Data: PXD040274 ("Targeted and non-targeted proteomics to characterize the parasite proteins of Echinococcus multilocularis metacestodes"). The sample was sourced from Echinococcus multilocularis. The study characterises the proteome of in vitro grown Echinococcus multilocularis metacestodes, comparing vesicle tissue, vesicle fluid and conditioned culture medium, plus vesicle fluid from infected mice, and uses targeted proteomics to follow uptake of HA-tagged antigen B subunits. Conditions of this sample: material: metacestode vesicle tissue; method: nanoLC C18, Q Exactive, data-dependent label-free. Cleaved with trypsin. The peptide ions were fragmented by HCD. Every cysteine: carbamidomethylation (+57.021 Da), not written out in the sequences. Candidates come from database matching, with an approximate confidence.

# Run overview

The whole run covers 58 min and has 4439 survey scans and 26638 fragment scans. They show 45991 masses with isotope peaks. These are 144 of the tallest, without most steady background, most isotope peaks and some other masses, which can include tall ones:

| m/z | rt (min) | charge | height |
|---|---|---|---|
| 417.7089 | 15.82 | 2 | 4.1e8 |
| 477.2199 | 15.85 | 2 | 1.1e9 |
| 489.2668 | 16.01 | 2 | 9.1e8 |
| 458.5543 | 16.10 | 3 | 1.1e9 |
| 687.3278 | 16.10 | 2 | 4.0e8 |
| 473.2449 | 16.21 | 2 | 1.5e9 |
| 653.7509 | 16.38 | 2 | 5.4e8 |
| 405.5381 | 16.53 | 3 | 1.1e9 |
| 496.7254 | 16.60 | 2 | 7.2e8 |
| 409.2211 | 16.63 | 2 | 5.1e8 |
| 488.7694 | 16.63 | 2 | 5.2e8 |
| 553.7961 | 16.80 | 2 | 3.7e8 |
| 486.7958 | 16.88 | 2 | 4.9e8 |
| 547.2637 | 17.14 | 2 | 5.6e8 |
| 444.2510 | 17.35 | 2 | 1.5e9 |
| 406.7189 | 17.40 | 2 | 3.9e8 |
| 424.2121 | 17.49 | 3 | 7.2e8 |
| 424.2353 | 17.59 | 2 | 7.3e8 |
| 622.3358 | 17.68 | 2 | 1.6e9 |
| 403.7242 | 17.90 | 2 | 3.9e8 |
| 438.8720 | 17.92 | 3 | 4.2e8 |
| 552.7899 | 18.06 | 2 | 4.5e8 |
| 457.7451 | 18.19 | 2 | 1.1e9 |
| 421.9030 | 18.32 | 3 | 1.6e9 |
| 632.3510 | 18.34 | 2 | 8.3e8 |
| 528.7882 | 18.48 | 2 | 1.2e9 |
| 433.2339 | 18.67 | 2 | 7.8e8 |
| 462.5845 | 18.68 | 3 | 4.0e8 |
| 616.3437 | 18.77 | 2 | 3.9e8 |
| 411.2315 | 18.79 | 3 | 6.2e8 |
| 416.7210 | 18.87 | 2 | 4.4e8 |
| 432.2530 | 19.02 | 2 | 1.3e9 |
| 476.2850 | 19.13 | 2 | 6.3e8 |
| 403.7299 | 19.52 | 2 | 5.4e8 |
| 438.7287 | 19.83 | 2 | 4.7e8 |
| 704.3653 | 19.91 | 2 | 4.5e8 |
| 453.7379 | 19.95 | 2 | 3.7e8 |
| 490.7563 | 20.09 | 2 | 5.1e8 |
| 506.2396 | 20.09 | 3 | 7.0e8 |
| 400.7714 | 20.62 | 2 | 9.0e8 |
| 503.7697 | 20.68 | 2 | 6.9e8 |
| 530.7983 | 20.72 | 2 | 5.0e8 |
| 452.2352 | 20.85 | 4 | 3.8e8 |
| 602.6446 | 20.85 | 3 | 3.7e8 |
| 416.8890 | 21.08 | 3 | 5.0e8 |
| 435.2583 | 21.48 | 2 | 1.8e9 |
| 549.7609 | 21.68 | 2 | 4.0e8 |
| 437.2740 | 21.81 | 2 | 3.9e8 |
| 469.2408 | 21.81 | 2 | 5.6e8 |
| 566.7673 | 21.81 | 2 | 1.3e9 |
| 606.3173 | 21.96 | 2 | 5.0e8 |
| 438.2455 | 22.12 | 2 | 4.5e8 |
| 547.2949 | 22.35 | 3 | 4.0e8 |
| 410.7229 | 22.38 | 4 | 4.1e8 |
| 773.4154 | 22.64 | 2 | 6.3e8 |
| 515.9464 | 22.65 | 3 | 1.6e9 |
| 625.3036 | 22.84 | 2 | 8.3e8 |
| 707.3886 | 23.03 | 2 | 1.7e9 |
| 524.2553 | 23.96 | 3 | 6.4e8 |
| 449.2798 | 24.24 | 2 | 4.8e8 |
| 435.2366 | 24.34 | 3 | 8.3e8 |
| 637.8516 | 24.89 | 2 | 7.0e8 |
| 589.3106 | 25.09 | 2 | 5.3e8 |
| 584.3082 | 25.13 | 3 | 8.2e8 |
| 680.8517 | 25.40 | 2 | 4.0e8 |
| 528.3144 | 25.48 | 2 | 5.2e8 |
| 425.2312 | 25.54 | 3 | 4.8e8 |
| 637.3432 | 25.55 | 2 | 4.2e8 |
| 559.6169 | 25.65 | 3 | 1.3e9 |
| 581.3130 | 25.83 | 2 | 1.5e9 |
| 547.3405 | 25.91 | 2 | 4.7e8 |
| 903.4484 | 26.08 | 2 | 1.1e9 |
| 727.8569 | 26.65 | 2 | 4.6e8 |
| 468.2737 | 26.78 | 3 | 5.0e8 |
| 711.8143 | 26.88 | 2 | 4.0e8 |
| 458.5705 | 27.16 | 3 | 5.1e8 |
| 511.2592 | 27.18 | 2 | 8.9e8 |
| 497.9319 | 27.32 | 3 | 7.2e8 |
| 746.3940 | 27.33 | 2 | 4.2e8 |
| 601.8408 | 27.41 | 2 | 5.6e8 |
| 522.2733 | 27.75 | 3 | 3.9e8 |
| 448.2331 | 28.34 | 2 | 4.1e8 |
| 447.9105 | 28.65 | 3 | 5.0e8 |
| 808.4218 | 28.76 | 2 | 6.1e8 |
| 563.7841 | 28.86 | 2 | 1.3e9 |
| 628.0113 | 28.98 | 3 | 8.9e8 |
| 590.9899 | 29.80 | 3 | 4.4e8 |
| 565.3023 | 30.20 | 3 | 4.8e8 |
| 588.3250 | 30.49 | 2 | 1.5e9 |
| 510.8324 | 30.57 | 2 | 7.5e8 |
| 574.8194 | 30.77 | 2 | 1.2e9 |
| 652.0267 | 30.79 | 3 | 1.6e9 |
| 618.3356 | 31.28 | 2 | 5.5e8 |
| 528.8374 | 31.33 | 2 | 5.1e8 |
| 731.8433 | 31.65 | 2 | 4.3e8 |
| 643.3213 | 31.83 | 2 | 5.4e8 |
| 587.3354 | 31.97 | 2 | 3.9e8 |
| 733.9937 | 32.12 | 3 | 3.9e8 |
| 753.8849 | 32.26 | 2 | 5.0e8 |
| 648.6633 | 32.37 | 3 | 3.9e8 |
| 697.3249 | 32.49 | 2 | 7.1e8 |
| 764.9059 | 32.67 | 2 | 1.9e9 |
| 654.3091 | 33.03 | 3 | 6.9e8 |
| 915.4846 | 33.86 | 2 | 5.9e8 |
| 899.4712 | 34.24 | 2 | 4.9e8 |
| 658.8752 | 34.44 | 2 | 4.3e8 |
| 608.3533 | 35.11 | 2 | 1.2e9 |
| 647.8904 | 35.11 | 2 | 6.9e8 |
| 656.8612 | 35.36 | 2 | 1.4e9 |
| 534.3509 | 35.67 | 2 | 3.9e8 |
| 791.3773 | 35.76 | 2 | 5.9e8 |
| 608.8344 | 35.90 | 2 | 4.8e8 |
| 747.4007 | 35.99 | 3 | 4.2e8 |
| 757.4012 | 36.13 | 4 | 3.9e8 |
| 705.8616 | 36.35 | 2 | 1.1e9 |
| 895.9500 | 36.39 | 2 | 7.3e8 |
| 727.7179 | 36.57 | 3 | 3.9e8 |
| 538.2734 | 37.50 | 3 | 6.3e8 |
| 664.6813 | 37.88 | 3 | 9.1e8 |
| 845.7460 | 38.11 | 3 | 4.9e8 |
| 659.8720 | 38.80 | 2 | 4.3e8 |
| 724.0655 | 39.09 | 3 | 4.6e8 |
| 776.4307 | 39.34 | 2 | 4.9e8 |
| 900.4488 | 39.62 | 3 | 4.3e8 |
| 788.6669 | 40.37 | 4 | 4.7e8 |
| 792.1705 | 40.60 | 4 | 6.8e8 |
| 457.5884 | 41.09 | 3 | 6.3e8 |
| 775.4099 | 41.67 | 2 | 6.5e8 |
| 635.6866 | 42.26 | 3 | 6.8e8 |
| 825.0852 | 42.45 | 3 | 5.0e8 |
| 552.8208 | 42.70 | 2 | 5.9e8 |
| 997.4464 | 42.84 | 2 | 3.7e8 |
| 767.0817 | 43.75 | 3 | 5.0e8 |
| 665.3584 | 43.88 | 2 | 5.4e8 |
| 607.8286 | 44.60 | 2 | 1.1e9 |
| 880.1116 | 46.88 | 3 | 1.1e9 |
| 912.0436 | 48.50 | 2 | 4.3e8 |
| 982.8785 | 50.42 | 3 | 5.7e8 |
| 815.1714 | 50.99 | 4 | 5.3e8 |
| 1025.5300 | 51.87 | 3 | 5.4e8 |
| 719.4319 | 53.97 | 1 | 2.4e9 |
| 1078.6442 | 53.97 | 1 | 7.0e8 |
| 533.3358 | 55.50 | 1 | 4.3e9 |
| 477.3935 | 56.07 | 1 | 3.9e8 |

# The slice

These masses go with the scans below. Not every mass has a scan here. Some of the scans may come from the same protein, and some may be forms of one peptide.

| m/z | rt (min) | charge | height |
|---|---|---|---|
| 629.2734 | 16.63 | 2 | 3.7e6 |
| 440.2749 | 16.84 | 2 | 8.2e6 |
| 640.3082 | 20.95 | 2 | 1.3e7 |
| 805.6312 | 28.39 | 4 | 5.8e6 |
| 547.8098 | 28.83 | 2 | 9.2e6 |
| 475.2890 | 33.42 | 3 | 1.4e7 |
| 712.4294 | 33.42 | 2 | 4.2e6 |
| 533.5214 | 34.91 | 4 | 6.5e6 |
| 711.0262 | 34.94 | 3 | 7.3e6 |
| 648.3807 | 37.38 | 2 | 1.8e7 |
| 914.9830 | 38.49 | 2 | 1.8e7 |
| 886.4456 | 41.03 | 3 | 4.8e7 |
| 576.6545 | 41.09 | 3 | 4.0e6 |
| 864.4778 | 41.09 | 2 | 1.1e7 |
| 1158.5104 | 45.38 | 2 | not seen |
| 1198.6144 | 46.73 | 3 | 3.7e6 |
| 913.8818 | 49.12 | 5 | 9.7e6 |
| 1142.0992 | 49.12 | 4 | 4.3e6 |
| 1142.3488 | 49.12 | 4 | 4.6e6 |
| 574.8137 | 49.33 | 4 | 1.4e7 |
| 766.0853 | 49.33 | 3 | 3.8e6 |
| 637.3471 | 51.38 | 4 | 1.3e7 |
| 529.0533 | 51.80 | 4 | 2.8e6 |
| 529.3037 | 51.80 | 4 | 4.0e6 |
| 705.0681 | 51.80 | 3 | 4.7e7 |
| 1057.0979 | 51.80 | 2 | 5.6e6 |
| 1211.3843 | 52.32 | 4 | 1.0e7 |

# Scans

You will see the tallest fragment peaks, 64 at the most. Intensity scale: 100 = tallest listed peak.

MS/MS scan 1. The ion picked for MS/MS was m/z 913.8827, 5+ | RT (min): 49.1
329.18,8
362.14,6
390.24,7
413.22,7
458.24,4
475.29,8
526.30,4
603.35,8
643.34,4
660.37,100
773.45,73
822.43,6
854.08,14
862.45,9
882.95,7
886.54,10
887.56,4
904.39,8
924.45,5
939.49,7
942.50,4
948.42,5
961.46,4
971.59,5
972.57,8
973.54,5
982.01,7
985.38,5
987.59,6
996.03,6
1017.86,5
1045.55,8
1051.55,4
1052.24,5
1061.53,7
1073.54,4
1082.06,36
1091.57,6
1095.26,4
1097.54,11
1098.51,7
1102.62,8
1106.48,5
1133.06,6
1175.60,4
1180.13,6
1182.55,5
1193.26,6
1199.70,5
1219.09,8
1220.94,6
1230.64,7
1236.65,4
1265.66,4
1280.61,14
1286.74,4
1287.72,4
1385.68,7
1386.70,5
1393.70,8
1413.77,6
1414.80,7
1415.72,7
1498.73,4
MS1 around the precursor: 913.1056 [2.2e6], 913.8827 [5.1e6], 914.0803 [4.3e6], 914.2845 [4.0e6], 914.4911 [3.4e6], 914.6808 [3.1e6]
Sequence: SLGAFLNLREEYKNELLGDPVISQHLNTFYDTLLGQNLTK as its M+1 isotope
How sure: probable
Runners-up: SLGAFLNLREEYKNELLGDPVISQHLN[Deamidated]TFYDTLLGQNLTK [outside chance]
Protein: 26S proteasome non ATPase regulatory subunit (EmuJ_000736900, A0A068Y5K8)
Peak labels for the first candidate: 329.18 b4, 413.22 int. LGQN, 458.24 b5-H2O, 475.29 y4, 603.35 y5, 643.34 y6-NH3, 660.37 y6, 773.45 y7, 862.45 y15-NH3++, 882.95 b15++, 886.54 y8, 939.49 b16++, 972.57 b9, 987.59 y9, 996.03 b17++, 1017.86 b27+++, 1051.55 b28+++, 1073.54 b19-NH3++, 1082.06 b19++, 1102.62 y10, 1180.13 b21++, 1193.26 b31+++, 1230.64 b11, 1236.65 b22++, 1265.66 y11, 1393.70 b12

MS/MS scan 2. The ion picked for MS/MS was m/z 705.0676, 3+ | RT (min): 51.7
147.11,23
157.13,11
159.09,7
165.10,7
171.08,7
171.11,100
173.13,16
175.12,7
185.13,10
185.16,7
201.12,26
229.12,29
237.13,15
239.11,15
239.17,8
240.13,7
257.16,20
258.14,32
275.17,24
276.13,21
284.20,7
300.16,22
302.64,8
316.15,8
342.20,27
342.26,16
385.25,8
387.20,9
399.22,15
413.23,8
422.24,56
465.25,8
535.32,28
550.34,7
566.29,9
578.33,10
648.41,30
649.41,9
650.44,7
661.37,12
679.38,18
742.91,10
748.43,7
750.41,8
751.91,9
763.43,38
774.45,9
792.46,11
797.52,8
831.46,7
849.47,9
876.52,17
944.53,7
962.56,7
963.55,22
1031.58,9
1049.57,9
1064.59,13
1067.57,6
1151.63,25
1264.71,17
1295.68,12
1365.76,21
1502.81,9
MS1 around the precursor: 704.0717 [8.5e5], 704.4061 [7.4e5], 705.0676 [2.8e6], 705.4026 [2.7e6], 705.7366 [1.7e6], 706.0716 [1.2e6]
Sequence: VALDIVHTLSTSLDLLFQK
How sure: secure
Protein: 26S proteasome non ATPase regulatory subunit (EmuJ_000736900, A0A068Y5K8)
Peak labels: 147.11 y1, 157.13 int. AL-CO, 171.11 b2, 173.13 int. LS-CO, 185.13 int. AL, 201.12 int. LS, 229.12 int. LD, 237.13 int. VH, 239.11 int. HT, 257.16 y2-H2O, 258.14 y2-NH3, 275.17 y2, 276.13 int. FQ, 284.20 b3, 300.16 int. ALD, 316.15 int. SLD, 342.20 int. LDI, 399.22 b4, 422.24 y3, 465.25 int. DIVH, 535.32 y4, 648.41 y5, 742.91 y13-H2O++, 748.43 b7, 751.91 y13++, 763.43 y6, 831.46 b8-H2O, 849.47 b8, 876.52 y7, 962.56 b9, 963.55 y8, 1031.58 b10-H2O, 1064.59 y9, 1151.63 y10, 1264.71 y11, 1365.76 y12, 1502.81 y13

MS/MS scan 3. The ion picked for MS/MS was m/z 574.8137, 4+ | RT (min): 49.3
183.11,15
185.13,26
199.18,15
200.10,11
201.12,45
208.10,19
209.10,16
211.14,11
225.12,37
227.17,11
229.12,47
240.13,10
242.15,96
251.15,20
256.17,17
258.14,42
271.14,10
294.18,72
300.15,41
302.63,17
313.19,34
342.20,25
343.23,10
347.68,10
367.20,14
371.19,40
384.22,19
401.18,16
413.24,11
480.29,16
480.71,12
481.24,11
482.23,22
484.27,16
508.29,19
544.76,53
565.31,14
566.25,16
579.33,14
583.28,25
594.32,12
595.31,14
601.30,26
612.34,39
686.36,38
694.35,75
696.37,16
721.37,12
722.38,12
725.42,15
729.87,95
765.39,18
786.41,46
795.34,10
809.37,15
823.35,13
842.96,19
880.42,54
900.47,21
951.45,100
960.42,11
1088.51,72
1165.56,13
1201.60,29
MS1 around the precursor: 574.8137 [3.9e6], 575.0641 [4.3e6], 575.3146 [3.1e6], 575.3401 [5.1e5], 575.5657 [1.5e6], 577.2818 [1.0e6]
Sequence: LQAALDLLSGILHAADERDFK
How sure: secure
Protein: 26S proteasome non ATPase regulatory subunit (EmuJ_000736900, A0A068Y5K8)
Peak labels: 183.11 int. LS-H2O, 185.13 int. AL, 199.18 int. LL-CO, 200.10 int. QA, 201.12 int. LS, 209.10 int. HA, 225.12 b2-NH3, 227.17 int. LL, 229.12 int. LD, 240.13 int. LSG-H2O, 242.15 b2, 251.15 int. LH, 256.17 int. AAL, 258.14 int. LSG, 271.14 int. QAA, 294.18 y2, 300.15 int. ALD, 313.19 b3, 342.20 int. LDL, 347.68 y5++, 367.20 b4-NH3, 384.22 b4, 401.18 int. DER, 413.24 int. ALDL, 544.76 y9++, 565.31 y4, 594.32 b6-H2O, 595.31 b6-NH3, 601.30 y10++, 612.34 b6, 686.36 y12++, 694.35 y5, 725.42 b7, 729.87 y13++, 786.41 y14++, 809.37 y6, 842.96 y15++, 880.42 y7, 900.47 y16++, 951.45 y8, 1088.51 y9, 1201.60 y10

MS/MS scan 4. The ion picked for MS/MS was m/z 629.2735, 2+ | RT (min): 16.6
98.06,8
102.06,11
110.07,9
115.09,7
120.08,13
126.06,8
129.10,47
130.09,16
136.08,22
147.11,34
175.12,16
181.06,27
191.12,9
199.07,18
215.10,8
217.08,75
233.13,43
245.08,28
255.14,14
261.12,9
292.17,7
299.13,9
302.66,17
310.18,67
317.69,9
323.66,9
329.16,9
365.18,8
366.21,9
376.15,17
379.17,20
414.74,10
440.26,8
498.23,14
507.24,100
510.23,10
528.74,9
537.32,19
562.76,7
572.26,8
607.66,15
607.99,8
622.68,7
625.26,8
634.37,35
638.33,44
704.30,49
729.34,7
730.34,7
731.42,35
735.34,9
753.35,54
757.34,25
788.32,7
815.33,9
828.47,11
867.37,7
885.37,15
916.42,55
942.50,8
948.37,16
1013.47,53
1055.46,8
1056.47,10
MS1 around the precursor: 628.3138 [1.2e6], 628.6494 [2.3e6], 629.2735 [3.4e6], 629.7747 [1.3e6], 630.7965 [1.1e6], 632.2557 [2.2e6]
Sequence: DEPYDGRDYK
How sure: secure
Protein: 26S proteasome non ATPase regulatory subunit (EmuJ_000736900, A0A068Y5K8)
Peak labels: 102.06 imm. E, 129.10 y1-H2O, 130.09 y1-NH3, 136.08 imm. Y, 147.11 y1, 217.08 a2, 233.13 int. PY-CO, 245.08 b2, 261.12 int. PY, 292.17 y2-H2O, 310.18 y2, 329.16 int. DGR, 376.15 int. PYD, 498.23 y8-H2O++, 507.24 y8++, 562.76 y9-H2O++, 638.33 y5, 704.30 int. PYDGRD, 735.34 y6-H2O, 753.35 y6, 815.33 b7-H2O, 916.42 y7, 948.37 b8, 1013.47 y8

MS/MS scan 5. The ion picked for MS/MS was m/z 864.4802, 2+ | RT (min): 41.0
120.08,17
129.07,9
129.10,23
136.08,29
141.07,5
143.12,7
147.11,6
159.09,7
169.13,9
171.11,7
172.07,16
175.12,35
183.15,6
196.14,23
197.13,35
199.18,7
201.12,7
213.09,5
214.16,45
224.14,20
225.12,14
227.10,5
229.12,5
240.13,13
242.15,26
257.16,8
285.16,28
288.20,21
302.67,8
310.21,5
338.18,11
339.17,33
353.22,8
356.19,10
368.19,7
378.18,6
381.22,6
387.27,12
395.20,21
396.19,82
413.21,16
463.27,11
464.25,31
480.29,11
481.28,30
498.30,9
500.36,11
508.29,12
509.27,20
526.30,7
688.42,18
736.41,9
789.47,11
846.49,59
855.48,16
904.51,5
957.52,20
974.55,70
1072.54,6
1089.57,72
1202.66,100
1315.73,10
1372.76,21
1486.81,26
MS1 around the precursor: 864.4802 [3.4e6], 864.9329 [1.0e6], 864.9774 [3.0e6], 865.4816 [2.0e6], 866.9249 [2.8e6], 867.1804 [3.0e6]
Sequence: QLNGILDQGTGMLVLR
How sure: secure
Protein: 26S proteasome non ATPase regulatory subunit (EmuJ_000736900, A0A068Y5K8)
Peak labels: 143.12 int. GI-CO, 171.11 int. GI, 172.07 int. NG, 175.12 y1, 201.12 int. LD-CO, 214.16 a2, 224.14 b2-H2O, 225.12 b2-NH3, 229.12 int. LD, 242.15 b2, 285.16 int. LNG, 288.20 y2, 338.18 b3-H2O, 339.17 b3-NH3, 356.19 b3, 387.27 y3, 395.20 b4-H2O, 396.19 b4-NH3, 413.21 b4, 498.30 a5, 500.36 y4, 508.29 b5-H2O, 509.27 b5-NH3, 526.30 b5, 688.42 y6, 789.47 y7, 846.49 y8, 855.48 parent-H2O++, 957.52 y9-NH3, 974.55 y9, 1072.54 y10-NH3, 1089.57 y10, 1202.66 y11, 1315.73 y12, 1372.76 y13, 1486.81 y14

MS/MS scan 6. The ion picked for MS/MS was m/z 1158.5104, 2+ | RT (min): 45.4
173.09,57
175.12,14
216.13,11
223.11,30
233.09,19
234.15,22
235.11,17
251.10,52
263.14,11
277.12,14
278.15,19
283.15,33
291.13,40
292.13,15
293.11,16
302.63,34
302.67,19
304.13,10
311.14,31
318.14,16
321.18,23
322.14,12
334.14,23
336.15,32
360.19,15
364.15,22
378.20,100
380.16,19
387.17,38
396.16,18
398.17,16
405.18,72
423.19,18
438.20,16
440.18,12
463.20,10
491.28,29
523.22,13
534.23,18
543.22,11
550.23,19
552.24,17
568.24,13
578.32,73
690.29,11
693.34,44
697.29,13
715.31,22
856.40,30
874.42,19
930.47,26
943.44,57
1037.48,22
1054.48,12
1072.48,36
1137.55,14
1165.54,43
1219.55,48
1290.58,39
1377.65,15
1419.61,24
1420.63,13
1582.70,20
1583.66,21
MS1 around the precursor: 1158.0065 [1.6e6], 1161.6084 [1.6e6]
Sequence: TAYSYFYEAFESYDSIGSSK as its M+1 isotope
How sure: secure
Protein: 26S proteasome non ATPase regulatory subunit (EmuJ_000736900, A0A068Y5K8)
Peak labels: 173.09 b2, 216.13 y2-H2O, 223.11 int. YS-CO, 233.09 int. YS-H2O, 234.15 y2, 235.11 int. AY, 251.10 int. YS, 277.12 int. FE, 283.15 int. YF-CO, 293.11 int. YE, 304.13 int. AYS-H2O, 311.14 int. YF, 318.14 b3-H2O, 321.18 y3, 322.14 int. AYS, 336.15 b3, 360.19 y4-H2O, 364.15 int. YEA, 378.20 y4, 380.16 int. SYF-H2O, 398.17 int. SYF, 405.18 b4-H2O, 423.19 b4, 440.18 int. FYE, 491.28 y5, 568.24 b5-H2O, 578.32 y6, 693.34 y7, 715.31 b6-H2O, 856.40 y8, 943.44 y9, 1054.48 y10-H2O, 1072.48 y10, 1219.55 y11, 1290.58 y12, 1419.61 y13, 1582.70 y14

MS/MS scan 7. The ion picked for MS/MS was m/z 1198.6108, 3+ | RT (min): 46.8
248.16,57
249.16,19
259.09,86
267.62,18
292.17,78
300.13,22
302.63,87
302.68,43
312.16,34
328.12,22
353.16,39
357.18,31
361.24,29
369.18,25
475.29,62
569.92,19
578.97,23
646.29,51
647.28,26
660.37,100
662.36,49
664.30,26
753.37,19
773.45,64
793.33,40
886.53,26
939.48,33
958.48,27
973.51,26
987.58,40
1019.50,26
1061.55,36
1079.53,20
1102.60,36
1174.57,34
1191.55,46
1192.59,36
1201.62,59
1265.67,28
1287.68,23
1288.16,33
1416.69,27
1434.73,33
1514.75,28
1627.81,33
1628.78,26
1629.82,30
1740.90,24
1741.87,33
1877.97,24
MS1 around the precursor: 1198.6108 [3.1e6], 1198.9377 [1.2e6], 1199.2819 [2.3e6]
Sequence: EEYKNELLGDPVISQHLNTFYDTLLGQNLTK as its M+1 isotope
How sure: secure
Protein: 26S proteasome non ATPase regulatory subunit (EmuJ_000736900, A0A068Y5K8)
Peak labels: 248.16 y2, 259.09 b2, 292.17 int. YK, 300.13 int. GQN, 312.16 int. DPV, 353.16 int. SQH, 357.18 int. NEL, 361.24 y3, 369.18 int. GDPV, 475.29 y4, 646.29 b5-H2O, 647.28 b5-NH3, 660.37 y6, 662.36 int. PVISQH, 664.30 b5, 773.45 y7, 793.33 b6, 886.53 y8, 939.48 y16++, 987.58 y9, 1019.50 b8, 1102.60 y10, 1191.55 b10, 1192.59 parent-NH3+++, 1201.62 y21++, 1265.67 y11, 1287.68 y23++, 1627.81 y14, 1740.90 y15, 1877.97 y16

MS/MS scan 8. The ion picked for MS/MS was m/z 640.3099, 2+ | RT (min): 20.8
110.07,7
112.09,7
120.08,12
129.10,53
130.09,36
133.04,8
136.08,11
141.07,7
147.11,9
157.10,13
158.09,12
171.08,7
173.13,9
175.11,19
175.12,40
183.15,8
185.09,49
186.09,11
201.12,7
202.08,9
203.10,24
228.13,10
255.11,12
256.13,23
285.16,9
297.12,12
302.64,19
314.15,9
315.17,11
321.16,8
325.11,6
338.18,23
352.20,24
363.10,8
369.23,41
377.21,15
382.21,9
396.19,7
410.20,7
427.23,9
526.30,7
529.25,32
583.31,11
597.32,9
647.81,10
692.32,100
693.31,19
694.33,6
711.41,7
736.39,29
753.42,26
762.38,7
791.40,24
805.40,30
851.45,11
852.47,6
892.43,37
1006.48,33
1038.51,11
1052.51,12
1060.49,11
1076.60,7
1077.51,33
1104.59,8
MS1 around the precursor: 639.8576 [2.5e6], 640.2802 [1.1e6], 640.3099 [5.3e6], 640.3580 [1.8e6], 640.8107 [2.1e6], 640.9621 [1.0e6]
Sequence: TTANSIYCPPR
How sure: secure
Protein: 26S proteasome non ATPase regulatory subunit (EmuJ_000736900, A0A068Y5K8)
Peak labels: 112.09 imm. R-NH3, 133.04 imm. C(cam), 136.08 imm. Y, 158.09 y1-NH3, 173.13 int. SI-CO, 175.11 a2, 185.09 b2-H2O, 186.09 int. AN, 201.12 int. SI, 202.08 int. NS, 203.10 b2, 256.13 b3-H2O, 315.17 int. NSI, 352.20 y3-NH3, 369.23 y3, 529.25 y4, 692.32 y5, 805.40 y6, 892.43 y7, 1006.48 y8, 1060.49 y9-NH3, 1077.51 y9
Likely also present: LGNAAVPPRPMR (2+), giving 285.16 b3, 427.23 b5, 526.30 b6, 753.42 y6

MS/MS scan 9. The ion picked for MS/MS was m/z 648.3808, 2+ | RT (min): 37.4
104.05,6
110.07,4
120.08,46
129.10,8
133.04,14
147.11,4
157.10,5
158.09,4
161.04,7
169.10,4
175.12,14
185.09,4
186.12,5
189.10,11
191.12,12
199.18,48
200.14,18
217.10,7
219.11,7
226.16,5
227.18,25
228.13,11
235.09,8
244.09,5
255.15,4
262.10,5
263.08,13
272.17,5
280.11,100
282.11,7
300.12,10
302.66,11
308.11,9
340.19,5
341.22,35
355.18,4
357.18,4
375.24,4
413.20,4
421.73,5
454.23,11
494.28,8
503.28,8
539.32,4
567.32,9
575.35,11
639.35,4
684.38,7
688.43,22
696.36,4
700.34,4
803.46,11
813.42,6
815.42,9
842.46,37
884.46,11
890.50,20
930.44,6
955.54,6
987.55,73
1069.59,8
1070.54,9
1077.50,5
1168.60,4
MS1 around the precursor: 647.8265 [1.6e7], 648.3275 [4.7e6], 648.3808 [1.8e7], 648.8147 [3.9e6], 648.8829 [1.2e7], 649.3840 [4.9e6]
Sequence: LINLPLENIEK
How sure: secure
Protein: 26S proteasome non ATPase regulatory subunit (EmuJ_000736900, A0A068Y5K8)
Peak labels: 129.10 y1-H2O, 147.11 y1, 199.18 a2, 227.18 b2, 340.19 int. PLE, 341.22 b3, 357.18 int. LEN, 421.73 y7++, 454.23 int. PLEN, 503.28 y4, 567.32 int. PLENI, 696.36 int. PLENIE, 842.46 y7, 890.50 b8-NH3, 955.54 y8, 1069.59 y9
Likely also present: CFPSDLSLLSR (2+), giving 175.12 y1, 308.11 b2, 375.24 y3, 575.35 y5, 688.43 y6, 803.46 y7, 987.55 y9

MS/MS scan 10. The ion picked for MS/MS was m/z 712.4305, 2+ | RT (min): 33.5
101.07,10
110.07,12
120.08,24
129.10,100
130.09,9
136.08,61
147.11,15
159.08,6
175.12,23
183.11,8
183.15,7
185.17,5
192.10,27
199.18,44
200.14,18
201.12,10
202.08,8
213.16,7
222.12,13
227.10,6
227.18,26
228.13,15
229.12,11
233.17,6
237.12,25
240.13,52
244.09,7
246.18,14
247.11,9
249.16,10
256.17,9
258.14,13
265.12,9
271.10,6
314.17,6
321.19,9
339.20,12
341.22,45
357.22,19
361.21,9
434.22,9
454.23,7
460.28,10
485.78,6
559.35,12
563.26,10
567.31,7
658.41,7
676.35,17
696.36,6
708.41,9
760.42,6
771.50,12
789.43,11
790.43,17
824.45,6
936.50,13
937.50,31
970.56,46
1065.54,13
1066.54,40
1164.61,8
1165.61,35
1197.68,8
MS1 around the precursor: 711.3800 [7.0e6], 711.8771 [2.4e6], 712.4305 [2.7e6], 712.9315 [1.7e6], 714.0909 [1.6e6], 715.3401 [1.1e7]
Compared with scan 9, this peptide measures about 128.10 Da heavier. The peaks in common include scan 9's b2, b3 and y1. Moved by the same mass, divided by the ion's charge: that scan's y7 to 970.56 (y8 here), y7++ to 485.78 (y8++ here), y9 to 1197.68 (y10 here).
Sequence: LINLPLENIEKK
How sure: probable
Protein: 26S proteasome non ATPase regulatory subunit (EmuJ_000736900, A0A068Y5K8)
Peak labels: 129.10 y1-H2O, 130.09 y1-NH3, 147.11 y1, 199.18 a2, 227.18 b2, 341.22 b3, 485.78 y8++, 760.42 y6, 970.56 y8, 1197.68 y10
Likely also present: EKVEFILEQMR (2+), giving 175.12 y1, 258.14 b2, 357.22 b3, 434.22 y3, 563.26 y4, 676.35 y5, 789.43 y6, 936.50 y7, 1065.54 y8, 1164.61 y9

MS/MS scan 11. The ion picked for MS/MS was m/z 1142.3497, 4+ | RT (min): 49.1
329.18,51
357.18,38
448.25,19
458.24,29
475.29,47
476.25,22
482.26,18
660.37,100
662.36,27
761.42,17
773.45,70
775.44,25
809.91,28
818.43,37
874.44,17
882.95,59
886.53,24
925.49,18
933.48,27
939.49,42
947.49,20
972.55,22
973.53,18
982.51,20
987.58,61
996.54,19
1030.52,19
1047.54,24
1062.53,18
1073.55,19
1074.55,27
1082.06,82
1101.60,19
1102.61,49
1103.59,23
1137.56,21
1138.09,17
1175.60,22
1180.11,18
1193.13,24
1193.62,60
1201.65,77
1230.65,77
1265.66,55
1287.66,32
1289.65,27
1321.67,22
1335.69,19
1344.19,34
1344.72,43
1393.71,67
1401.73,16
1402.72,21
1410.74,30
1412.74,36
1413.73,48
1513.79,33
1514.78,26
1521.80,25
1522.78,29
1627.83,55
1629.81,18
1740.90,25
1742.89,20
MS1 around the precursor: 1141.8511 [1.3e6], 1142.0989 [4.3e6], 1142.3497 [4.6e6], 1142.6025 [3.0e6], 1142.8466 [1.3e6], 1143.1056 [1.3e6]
Sequence: SLGAFLNLREEYKNELLGDPVISQHLNTFYDTLLGQNLTK as its M+2 isotope
How sure: secure
Protein: 26S proteasome non ATPase regulatory subunit (EmuJ_000736900, A0A068Y5K8)
Peak labels: 329.18 b4, 357.18 int. NEL, 448.25 a5, 458.24 b5-H2O, 475.29 y4, 476.25 b5, 660.37 y6, 662.36 int. PVISQH, 761.42 b13++, 773.45 y7, 809.91 b14-NH3++, 818.43 b14++, 874.44 b15-NH3++, 882.95 b15++, 886.53 y8, 939.49 b16++, 972.55 b9, 987.58 y9, 1073.55 b19-NH3++, 1082.06 b19++, 1101.60 b10, 1102.61 y10, 1103.59 y19++, 1180.11 b21++, 1193.13 y21-NH3++, 1201.65 y21++, 1230.65 b11, 1265.66 y11, 1287.66 y23++, 1335.69 b24-NH3++, 1344.19 b24++, 1393.71 b12, 1412.74 y12, 1413.73 y12 iso1, 1513.79 y13, 1521.80 b13, 1627.83 y14, 1740.90 y15

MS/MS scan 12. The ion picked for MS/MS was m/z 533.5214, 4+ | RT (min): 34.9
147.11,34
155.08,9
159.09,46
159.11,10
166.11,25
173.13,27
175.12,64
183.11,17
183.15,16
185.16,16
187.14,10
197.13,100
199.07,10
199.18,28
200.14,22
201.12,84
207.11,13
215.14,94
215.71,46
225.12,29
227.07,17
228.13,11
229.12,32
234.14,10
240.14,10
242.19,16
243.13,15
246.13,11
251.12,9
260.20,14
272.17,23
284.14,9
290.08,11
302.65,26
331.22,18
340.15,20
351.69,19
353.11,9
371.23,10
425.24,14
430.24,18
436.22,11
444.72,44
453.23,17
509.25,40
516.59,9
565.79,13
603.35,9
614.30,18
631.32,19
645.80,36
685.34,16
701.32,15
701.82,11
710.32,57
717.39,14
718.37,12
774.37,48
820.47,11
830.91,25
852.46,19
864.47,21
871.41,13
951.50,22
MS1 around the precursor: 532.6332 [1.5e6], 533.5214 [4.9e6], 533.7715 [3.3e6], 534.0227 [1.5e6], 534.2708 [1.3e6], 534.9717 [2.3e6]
Sequence: EIDLIKECIEWAGNERR
How sure: secure
Protein: 26S proteasome non ATPase regulatory subunit (EmuJ_000736900, A0A068Y5K8)
Peak labels: 159.09 imm. W, 166.11 y2++, 175.12 y1, 201.12 int. ID-CO, 215.14 a2, 225.12 b2-H2O, 229.12 int. ID, 242.19 int. IK, 243.13 b2, 290.08 int. EC, 331.22 y2, 340.15 b3-H2O, 351.69 y6++, 436.22 y7-NH3++, 444.72 y7++, 453.23 b4-H2O, 509.25 y8++, 516.59 y12+++, 565.79 y9++, 614.30 y5-NH3, 631.32 y5, 645.80 y10++, 685.34 y6-NH3, 701.32 y11-H2O++, 701.82 y11-NH3++, 710.32 y11++, 774.37 y12++, 830.91 y13++, 871.41 y7-NH3

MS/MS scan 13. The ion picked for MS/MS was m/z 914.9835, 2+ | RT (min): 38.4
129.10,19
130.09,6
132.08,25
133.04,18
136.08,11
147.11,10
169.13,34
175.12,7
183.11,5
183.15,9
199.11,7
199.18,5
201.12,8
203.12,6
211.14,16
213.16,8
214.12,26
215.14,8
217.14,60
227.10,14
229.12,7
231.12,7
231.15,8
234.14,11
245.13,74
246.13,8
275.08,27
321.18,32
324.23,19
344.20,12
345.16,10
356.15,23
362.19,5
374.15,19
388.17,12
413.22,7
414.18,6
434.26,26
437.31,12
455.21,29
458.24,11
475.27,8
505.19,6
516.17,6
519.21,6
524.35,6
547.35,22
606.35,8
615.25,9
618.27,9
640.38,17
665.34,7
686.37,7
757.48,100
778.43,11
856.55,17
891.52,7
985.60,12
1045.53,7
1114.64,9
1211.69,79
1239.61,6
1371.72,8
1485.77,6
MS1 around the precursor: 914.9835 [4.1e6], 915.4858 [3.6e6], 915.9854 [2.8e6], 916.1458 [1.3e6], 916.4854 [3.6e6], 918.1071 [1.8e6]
Sequence: IMVNCPEEVPIILSSK
How sure: secure
Protein: 26S proteasome non ATPase regulatory subunit (EmuJ_000736900, A0A068Y5K8)
Peak labels: 129.10 y1-H2O, 130.09 y1-NH3, 133.04 imm. C(cam), 147.11 y1, 183.11 int. LS-H2O, 183.15 int. PI-CO, 199.11 int. PE-CO, 201.12 int. LS, 203.12 int. MV-CO, 211.14 int. PI, 214.12 int. VN, 217.14 a2, 227.10 int. PE, 229.12 int. EV, 231.12 int. MV, 234.14 y2, 245.13 b2, 275.08 int. NC, 321.18 y3, 324.23 int. PII, 344.20 b3, 345.16 int. MVN, 356.15 int. PEE, 374.15 int. VNC, 434.26 y4, 437.31 int. PIIL, 455.21 int. PEEV, 458.24 b4, 505.19 int. MVNC, 516.17 int. CPEE, 524.35 int. PIILS, 547.35 y5, 606.35 y11++, 618.27 b5, 686.37 y12++, 757.48 y7, 856.55 y8, 985.60 y9, 1114.64 y10, 1211.69 y11, 1371.72 y12, 1485.77 y13

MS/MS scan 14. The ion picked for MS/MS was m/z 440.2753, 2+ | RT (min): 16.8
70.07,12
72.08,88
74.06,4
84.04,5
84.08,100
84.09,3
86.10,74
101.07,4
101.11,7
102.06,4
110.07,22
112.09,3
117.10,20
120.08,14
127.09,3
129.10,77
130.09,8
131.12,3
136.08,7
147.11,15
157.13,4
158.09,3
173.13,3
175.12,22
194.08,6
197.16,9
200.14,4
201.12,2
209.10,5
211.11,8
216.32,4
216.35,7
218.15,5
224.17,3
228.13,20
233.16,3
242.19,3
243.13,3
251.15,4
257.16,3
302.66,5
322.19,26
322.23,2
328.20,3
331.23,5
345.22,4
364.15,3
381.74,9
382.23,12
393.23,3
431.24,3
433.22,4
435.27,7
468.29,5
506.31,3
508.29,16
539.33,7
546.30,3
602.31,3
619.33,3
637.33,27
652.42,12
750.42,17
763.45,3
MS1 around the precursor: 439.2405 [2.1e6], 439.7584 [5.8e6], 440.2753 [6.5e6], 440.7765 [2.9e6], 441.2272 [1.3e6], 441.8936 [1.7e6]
Sequence: VQIAHIAK
How sure: secure
Protein: 26S proteasome non ATPase regulatory subunit (EmuJ_000736900, A0A068Y5K8)
Peak labels: 72.08 imm. V, 84.04 imm. Q-NH3, 84.08 imm. K-NH3, 86.10 imm. L/I, 101.07 imm. Q, 101.11 imm. K, 110.07 imm. H, 129.10 y1-H2O, 130.09 y1-NH3, 147.11 y1, 200.14 a2, 201.12 y2-NH3, 211.11 b2-NH3, 218.15 y2, 228.13 b2, 322.19 int. IAH, 331.23 y3, 382.23 y7-NH3++, 393.23 int. AHIA, 435.27 int. IAHI, 468.29 y4, 539.33 y5, 652.42 y6, 763.45 y7-NH3

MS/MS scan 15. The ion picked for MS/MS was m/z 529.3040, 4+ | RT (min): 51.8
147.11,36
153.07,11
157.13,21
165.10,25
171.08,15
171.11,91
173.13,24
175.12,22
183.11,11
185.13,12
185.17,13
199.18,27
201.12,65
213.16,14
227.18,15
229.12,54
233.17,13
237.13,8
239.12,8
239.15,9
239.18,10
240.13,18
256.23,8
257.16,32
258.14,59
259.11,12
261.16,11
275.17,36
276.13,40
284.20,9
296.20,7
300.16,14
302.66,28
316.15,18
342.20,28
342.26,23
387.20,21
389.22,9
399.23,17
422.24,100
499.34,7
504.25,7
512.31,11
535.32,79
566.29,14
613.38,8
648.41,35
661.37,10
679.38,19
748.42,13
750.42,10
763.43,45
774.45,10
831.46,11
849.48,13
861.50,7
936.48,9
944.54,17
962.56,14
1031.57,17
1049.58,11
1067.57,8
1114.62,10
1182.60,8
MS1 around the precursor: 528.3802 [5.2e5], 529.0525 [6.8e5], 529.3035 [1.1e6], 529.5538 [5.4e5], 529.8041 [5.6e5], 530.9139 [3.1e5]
Sequence: VALDIVHTLSTSLDLLFQK as its M+1 isotope
How sure: secure
Protein: 26S proteasome non ATPase regulatory subunit (EmuJ_000736900, A0A068Y5K8)
Peak labels: 147.11 y1, 157.13 int. AL-CO, 171.11 b2, 173.13 int. LS-CO, 183.11 int. LS-H2O, 185.13 int. AL, 185.17 int. IV-CO, 199.18 int. LL-CO, 201.12 int. LS, 213.16 int. IV, 227.18 int. LL, 229.12 int. LD, 233.17 int. LF-CO, 237.13 int. VH, 239.12 int. HT, 257.16 y2-H2O, 258.14 y2-NH3, 261.16 int. LF, 275.17 y2, 276.13 int. FQ, 284.20 b3, 300.16 int. ALD, 316.15 int. SLD, 342.20 int. LDI, 389.22 int. LFQ, 422.24 y3, 512.31 b5, 535.32 y4, 648.41 y5, 763.43 y6, 849.48 b8

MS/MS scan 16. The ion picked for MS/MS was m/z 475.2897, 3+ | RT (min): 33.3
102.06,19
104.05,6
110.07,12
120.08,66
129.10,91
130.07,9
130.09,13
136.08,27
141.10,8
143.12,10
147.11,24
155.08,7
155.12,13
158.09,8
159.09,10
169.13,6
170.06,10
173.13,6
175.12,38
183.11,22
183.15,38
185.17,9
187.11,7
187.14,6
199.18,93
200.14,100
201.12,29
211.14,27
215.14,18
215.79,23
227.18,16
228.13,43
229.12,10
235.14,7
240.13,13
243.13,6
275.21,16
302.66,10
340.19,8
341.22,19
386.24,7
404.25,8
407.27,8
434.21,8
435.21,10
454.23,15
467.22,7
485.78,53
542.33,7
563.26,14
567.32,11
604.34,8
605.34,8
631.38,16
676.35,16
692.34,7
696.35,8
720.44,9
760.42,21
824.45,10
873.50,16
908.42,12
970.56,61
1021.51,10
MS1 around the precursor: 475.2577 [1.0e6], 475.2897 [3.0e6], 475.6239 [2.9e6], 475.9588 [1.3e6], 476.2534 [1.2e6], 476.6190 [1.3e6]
Same neutral mass as scan 10, at another charge and at about the same time. The peaks in common include that scan's b2, b3, y1, y6, y8 and y8++.
Sequence: LINLPLENIEKK
How sure: secure
Protein: 26S proteasome non ATPase regulatory subunit (EmuJ_000736900, A0A068Y5K8)
Peak labels: 102.06 imm. E, 129.10 y1-H2O, 130.09 y1-NH3, 147.11 y1, 199.18 a2, 227.18 b2, 275.21 y2, 340.19 int. PLE, 341.22 b3, 386.24 y3-H2O, 404.25 y3, 454.23 int. PLEN, 485.78 y8++, 542.33 y9++, 567.32 int. PLENI, 631.38 y5, 696.35 int. PLENIE, 760.42 y6, 873.50 y7, 970.56 y8

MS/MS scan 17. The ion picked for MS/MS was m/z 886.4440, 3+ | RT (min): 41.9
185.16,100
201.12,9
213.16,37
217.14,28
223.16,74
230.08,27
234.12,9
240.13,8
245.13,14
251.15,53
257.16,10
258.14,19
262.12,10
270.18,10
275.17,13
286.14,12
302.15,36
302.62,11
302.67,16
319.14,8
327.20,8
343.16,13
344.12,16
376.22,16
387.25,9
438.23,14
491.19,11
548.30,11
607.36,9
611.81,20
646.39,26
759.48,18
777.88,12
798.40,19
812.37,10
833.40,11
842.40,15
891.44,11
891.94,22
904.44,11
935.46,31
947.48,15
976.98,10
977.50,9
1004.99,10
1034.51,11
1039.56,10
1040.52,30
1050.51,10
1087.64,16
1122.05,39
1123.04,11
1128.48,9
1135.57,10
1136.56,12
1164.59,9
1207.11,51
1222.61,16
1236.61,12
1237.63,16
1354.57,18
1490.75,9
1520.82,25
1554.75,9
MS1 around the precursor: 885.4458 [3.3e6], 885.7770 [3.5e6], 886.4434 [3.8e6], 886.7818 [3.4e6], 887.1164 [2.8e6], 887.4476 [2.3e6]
Sequence: LMGLYADNERYEDSLQLGSTLLR
How sure: probable
Protein: 26S proteasome non ATPase regulatory subunit (EmuJ_000736900, A0A068Y5K8)
Peak labels: 217.14 a2, 240.13 int. LGS-H2O, 245.13 b2, 258.14 int. LGS, 302.15 b3, 646.39 y6, 759.48 y7, 947.48 y16++, 1004.99 y17++, 1040.52 y18++, 1087.64 y10, 1122.05 y19++, 1207.11 y21++
Likely also present: VINDNFGIVEGLM[Oxidation]TTVHSYTATQK (3+), giving 213.16 b2, 275.17 y2, 327.20 b3, 376.22 y3, 548.30 y5, 798.40 y7, 935.46 y8

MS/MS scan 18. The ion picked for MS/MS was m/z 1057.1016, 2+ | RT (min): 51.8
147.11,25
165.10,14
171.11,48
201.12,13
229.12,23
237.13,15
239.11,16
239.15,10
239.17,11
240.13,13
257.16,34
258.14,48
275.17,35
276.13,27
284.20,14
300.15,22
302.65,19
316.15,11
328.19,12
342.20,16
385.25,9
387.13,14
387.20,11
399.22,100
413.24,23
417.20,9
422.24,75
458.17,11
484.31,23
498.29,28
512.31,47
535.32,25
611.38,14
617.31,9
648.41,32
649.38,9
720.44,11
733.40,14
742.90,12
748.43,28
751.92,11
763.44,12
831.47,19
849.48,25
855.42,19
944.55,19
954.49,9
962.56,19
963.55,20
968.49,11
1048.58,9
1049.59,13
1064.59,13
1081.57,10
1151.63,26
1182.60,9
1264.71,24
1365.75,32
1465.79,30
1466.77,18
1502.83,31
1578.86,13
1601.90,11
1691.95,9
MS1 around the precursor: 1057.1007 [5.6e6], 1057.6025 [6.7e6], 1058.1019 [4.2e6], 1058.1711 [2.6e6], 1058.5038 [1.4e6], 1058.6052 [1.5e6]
Same neutral mass as scan 2, in a different charge state and at about the same time. Shared peaks include scan 2's y6, y8, y9, y10, y11, y12, y13 and y13++.
Sequence: VALDIVHTLSTSLDLLFQK
How sure: secure
Protein: 26S proteasome non ATPase regulatory subunit (EmuJ_000736900, A0A068Y5K8)
Peak labels: 147.11 y1, 171.11 b2, 201.12 int. LS, 229.12 int. LD, 237.13 int. VH, 239.11 int. HT, 257.16 y2-H2O, 258.14 y2-NH3, 275.17 y2, 276.13 int. FQ, 284.20 b3, 300.15 int. ALD, 316.15 int. SLD, 328.19 int. DIV, 342.20 int. LDI, 399.22 b4, 413.24 int. ALDI, 417.20 int. TSLD, 422.24 y3, 484.31 a5, 512.31 b5, 535.32 y4, 611.38 b6, 648.41 y5, 720.44 a7, 733.40 b14++, 742.90 y13-H2O++, 748.43 b7, 751.92 y13++, 763.44 y6, 831.47 b8-H2O, 849.48 b8, 944.55 b9-H2O, 962.56 b9, 963.55 y8, 1048.58 parent-NH3++, 1049.59 b10, 1064.59 y9, 1151.63 y10, 1264.71 y11, 1365.75 y12, 1465.79 b14, 1502.83 y13, 1578.86 b15, 1601.90 y14, 1691.95 b16

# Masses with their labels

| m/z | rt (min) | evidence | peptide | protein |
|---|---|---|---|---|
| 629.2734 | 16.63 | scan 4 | DEPYDGRDYK | 26S proteasome non ATPase regulatory subunit (A0A068Y5K8) |
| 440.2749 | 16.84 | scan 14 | VQIAHIAK | 26S proteasome non ATPase regulatory subunit (A0A068Y5K8) |
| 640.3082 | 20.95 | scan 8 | TTANSIYCPPR | 26S proteasome non ATPase regulatory subunit (A0A068Y5K8) |
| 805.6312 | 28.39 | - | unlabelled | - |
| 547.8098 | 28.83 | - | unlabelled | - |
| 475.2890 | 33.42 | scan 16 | LINLPLENIEKK | 26S proteasome non ATPase regulatory subunit (A0A068Y5K8) |
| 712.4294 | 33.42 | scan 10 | LINLPLENIEKK | 26S proteasome non ATPase regulatory subunit (A0A068Y5K8) |
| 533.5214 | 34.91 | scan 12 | EIDLIKECIEWAGNERR | 26S proteasome non ATPase regulatory subunit (A0A068Y5K8) |
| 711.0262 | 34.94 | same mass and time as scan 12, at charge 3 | EIDLIKECIEWAGNERR | 26S proteasome non ATPase regulatory subunit (A0A068Y5K8) |
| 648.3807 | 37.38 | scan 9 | LINLPLENIEK | 26S proteasome non ATPase regulatory subunit (A0A068Y5K8) |
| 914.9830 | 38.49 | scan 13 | IMVNCPEEVPIILSSK | 26S proteasome non ATPase regulatory subunit (A0A068Y5K8) |
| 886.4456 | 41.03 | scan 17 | LMGLYADNERYEDSLQLGSTLLR | 26S proteasome non ATPase regulatory subunit (A0A068Y5K8) |
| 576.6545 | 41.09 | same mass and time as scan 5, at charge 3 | QLNGILDQGTGMLVLR | 26S proteasome non ATPase regulatory subunit (A0A068Y5K8) |
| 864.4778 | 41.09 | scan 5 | QLNGILDQGTGMLVLR | 26S proteasome non ATPase regulatory subunit (A0A068Y5K8) |
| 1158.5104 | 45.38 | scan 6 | TAYSYFYEAFESYDSIGSSK as its M+1 isotope | 26S proteasome non ATPase regulatory subunit (A0A068Y5K8) |
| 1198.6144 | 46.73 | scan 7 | EEYKNELLGDPVISQHLNTFYDTLLGQNLTK as its M+1 isotope | 26S proteasome non ATPase regulatory subunit (A0A068Y5K8) |
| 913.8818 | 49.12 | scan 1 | SLGAFLNLREEYKNELLGDPVISQHLNTFYDTLLGQNLTK as its M+1 isotope | 26S proteasome non ATPase regulatory subunit (A0A068Y5K8) |
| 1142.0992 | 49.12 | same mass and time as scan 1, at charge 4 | SLGAFLNLREEYKNELLGDPVISQHLNTFYDTLLGQNLTK as its M+1 isotope | 26S proteasome non ATPase regulatory subunit (A0A068Y5K8) |
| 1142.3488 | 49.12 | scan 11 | SLGAFLNLREEYKNELLGDPVISQHLNTFYDTLLGQNLTK as its M+2 isotope | 26S proteasome non ATPase regulatory subunit (A0A068Y5K8) |
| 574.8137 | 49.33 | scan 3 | LQAALDLLSGILHAADERDFK | 26S proteasome non ATPase regulatory subunit (A0A068Y5K8) |
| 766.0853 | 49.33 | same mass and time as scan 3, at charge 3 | LQAALDLLSGILHAADERDFK | 26S proteasome non ATPase regulatory subunit (A0A068Y5K8) |
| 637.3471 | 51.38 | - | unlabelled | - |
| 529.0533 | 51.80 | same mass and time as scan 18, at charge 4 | VALDIVHTLSTSLDLLFQK | 26S proteasome non ATPase regulatory subunit (A0A068Y5K8) |
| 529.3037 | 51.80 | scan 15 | VALDIVHTLSTSLDLLFQK as its M+1 isotope | 26S proteasome non ATPase regulatory subunit (A0A068Y5K8) |
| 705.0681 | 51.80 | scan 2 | VALDIVHTLSTSLDLLFQK | 26S proteasome non ATPase regulatory subunit (A0A068Y5K8) |
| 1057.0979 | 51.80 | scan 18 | VALDIVHTLSTSLDLLFQK | 26S proteasome non ATPase regulatory subunit (A0A068Y5K8) |
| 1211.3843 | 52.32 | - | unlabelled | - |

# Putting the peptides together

- Scans 1, 2, 3, 4, 5, 6, 7, 8, 9, 10, 11, 12, 13, 14, 15, 16, 17 and 18: 14 peptides of 26S proteasome non ATPase regulatory subunit (EmuJ_000736900, A0A068Y5K8). These scans cover residues 103-119, 130-152, 192-243, 256-271, 295-334, 342-361 and 370-414 of its 419 residues.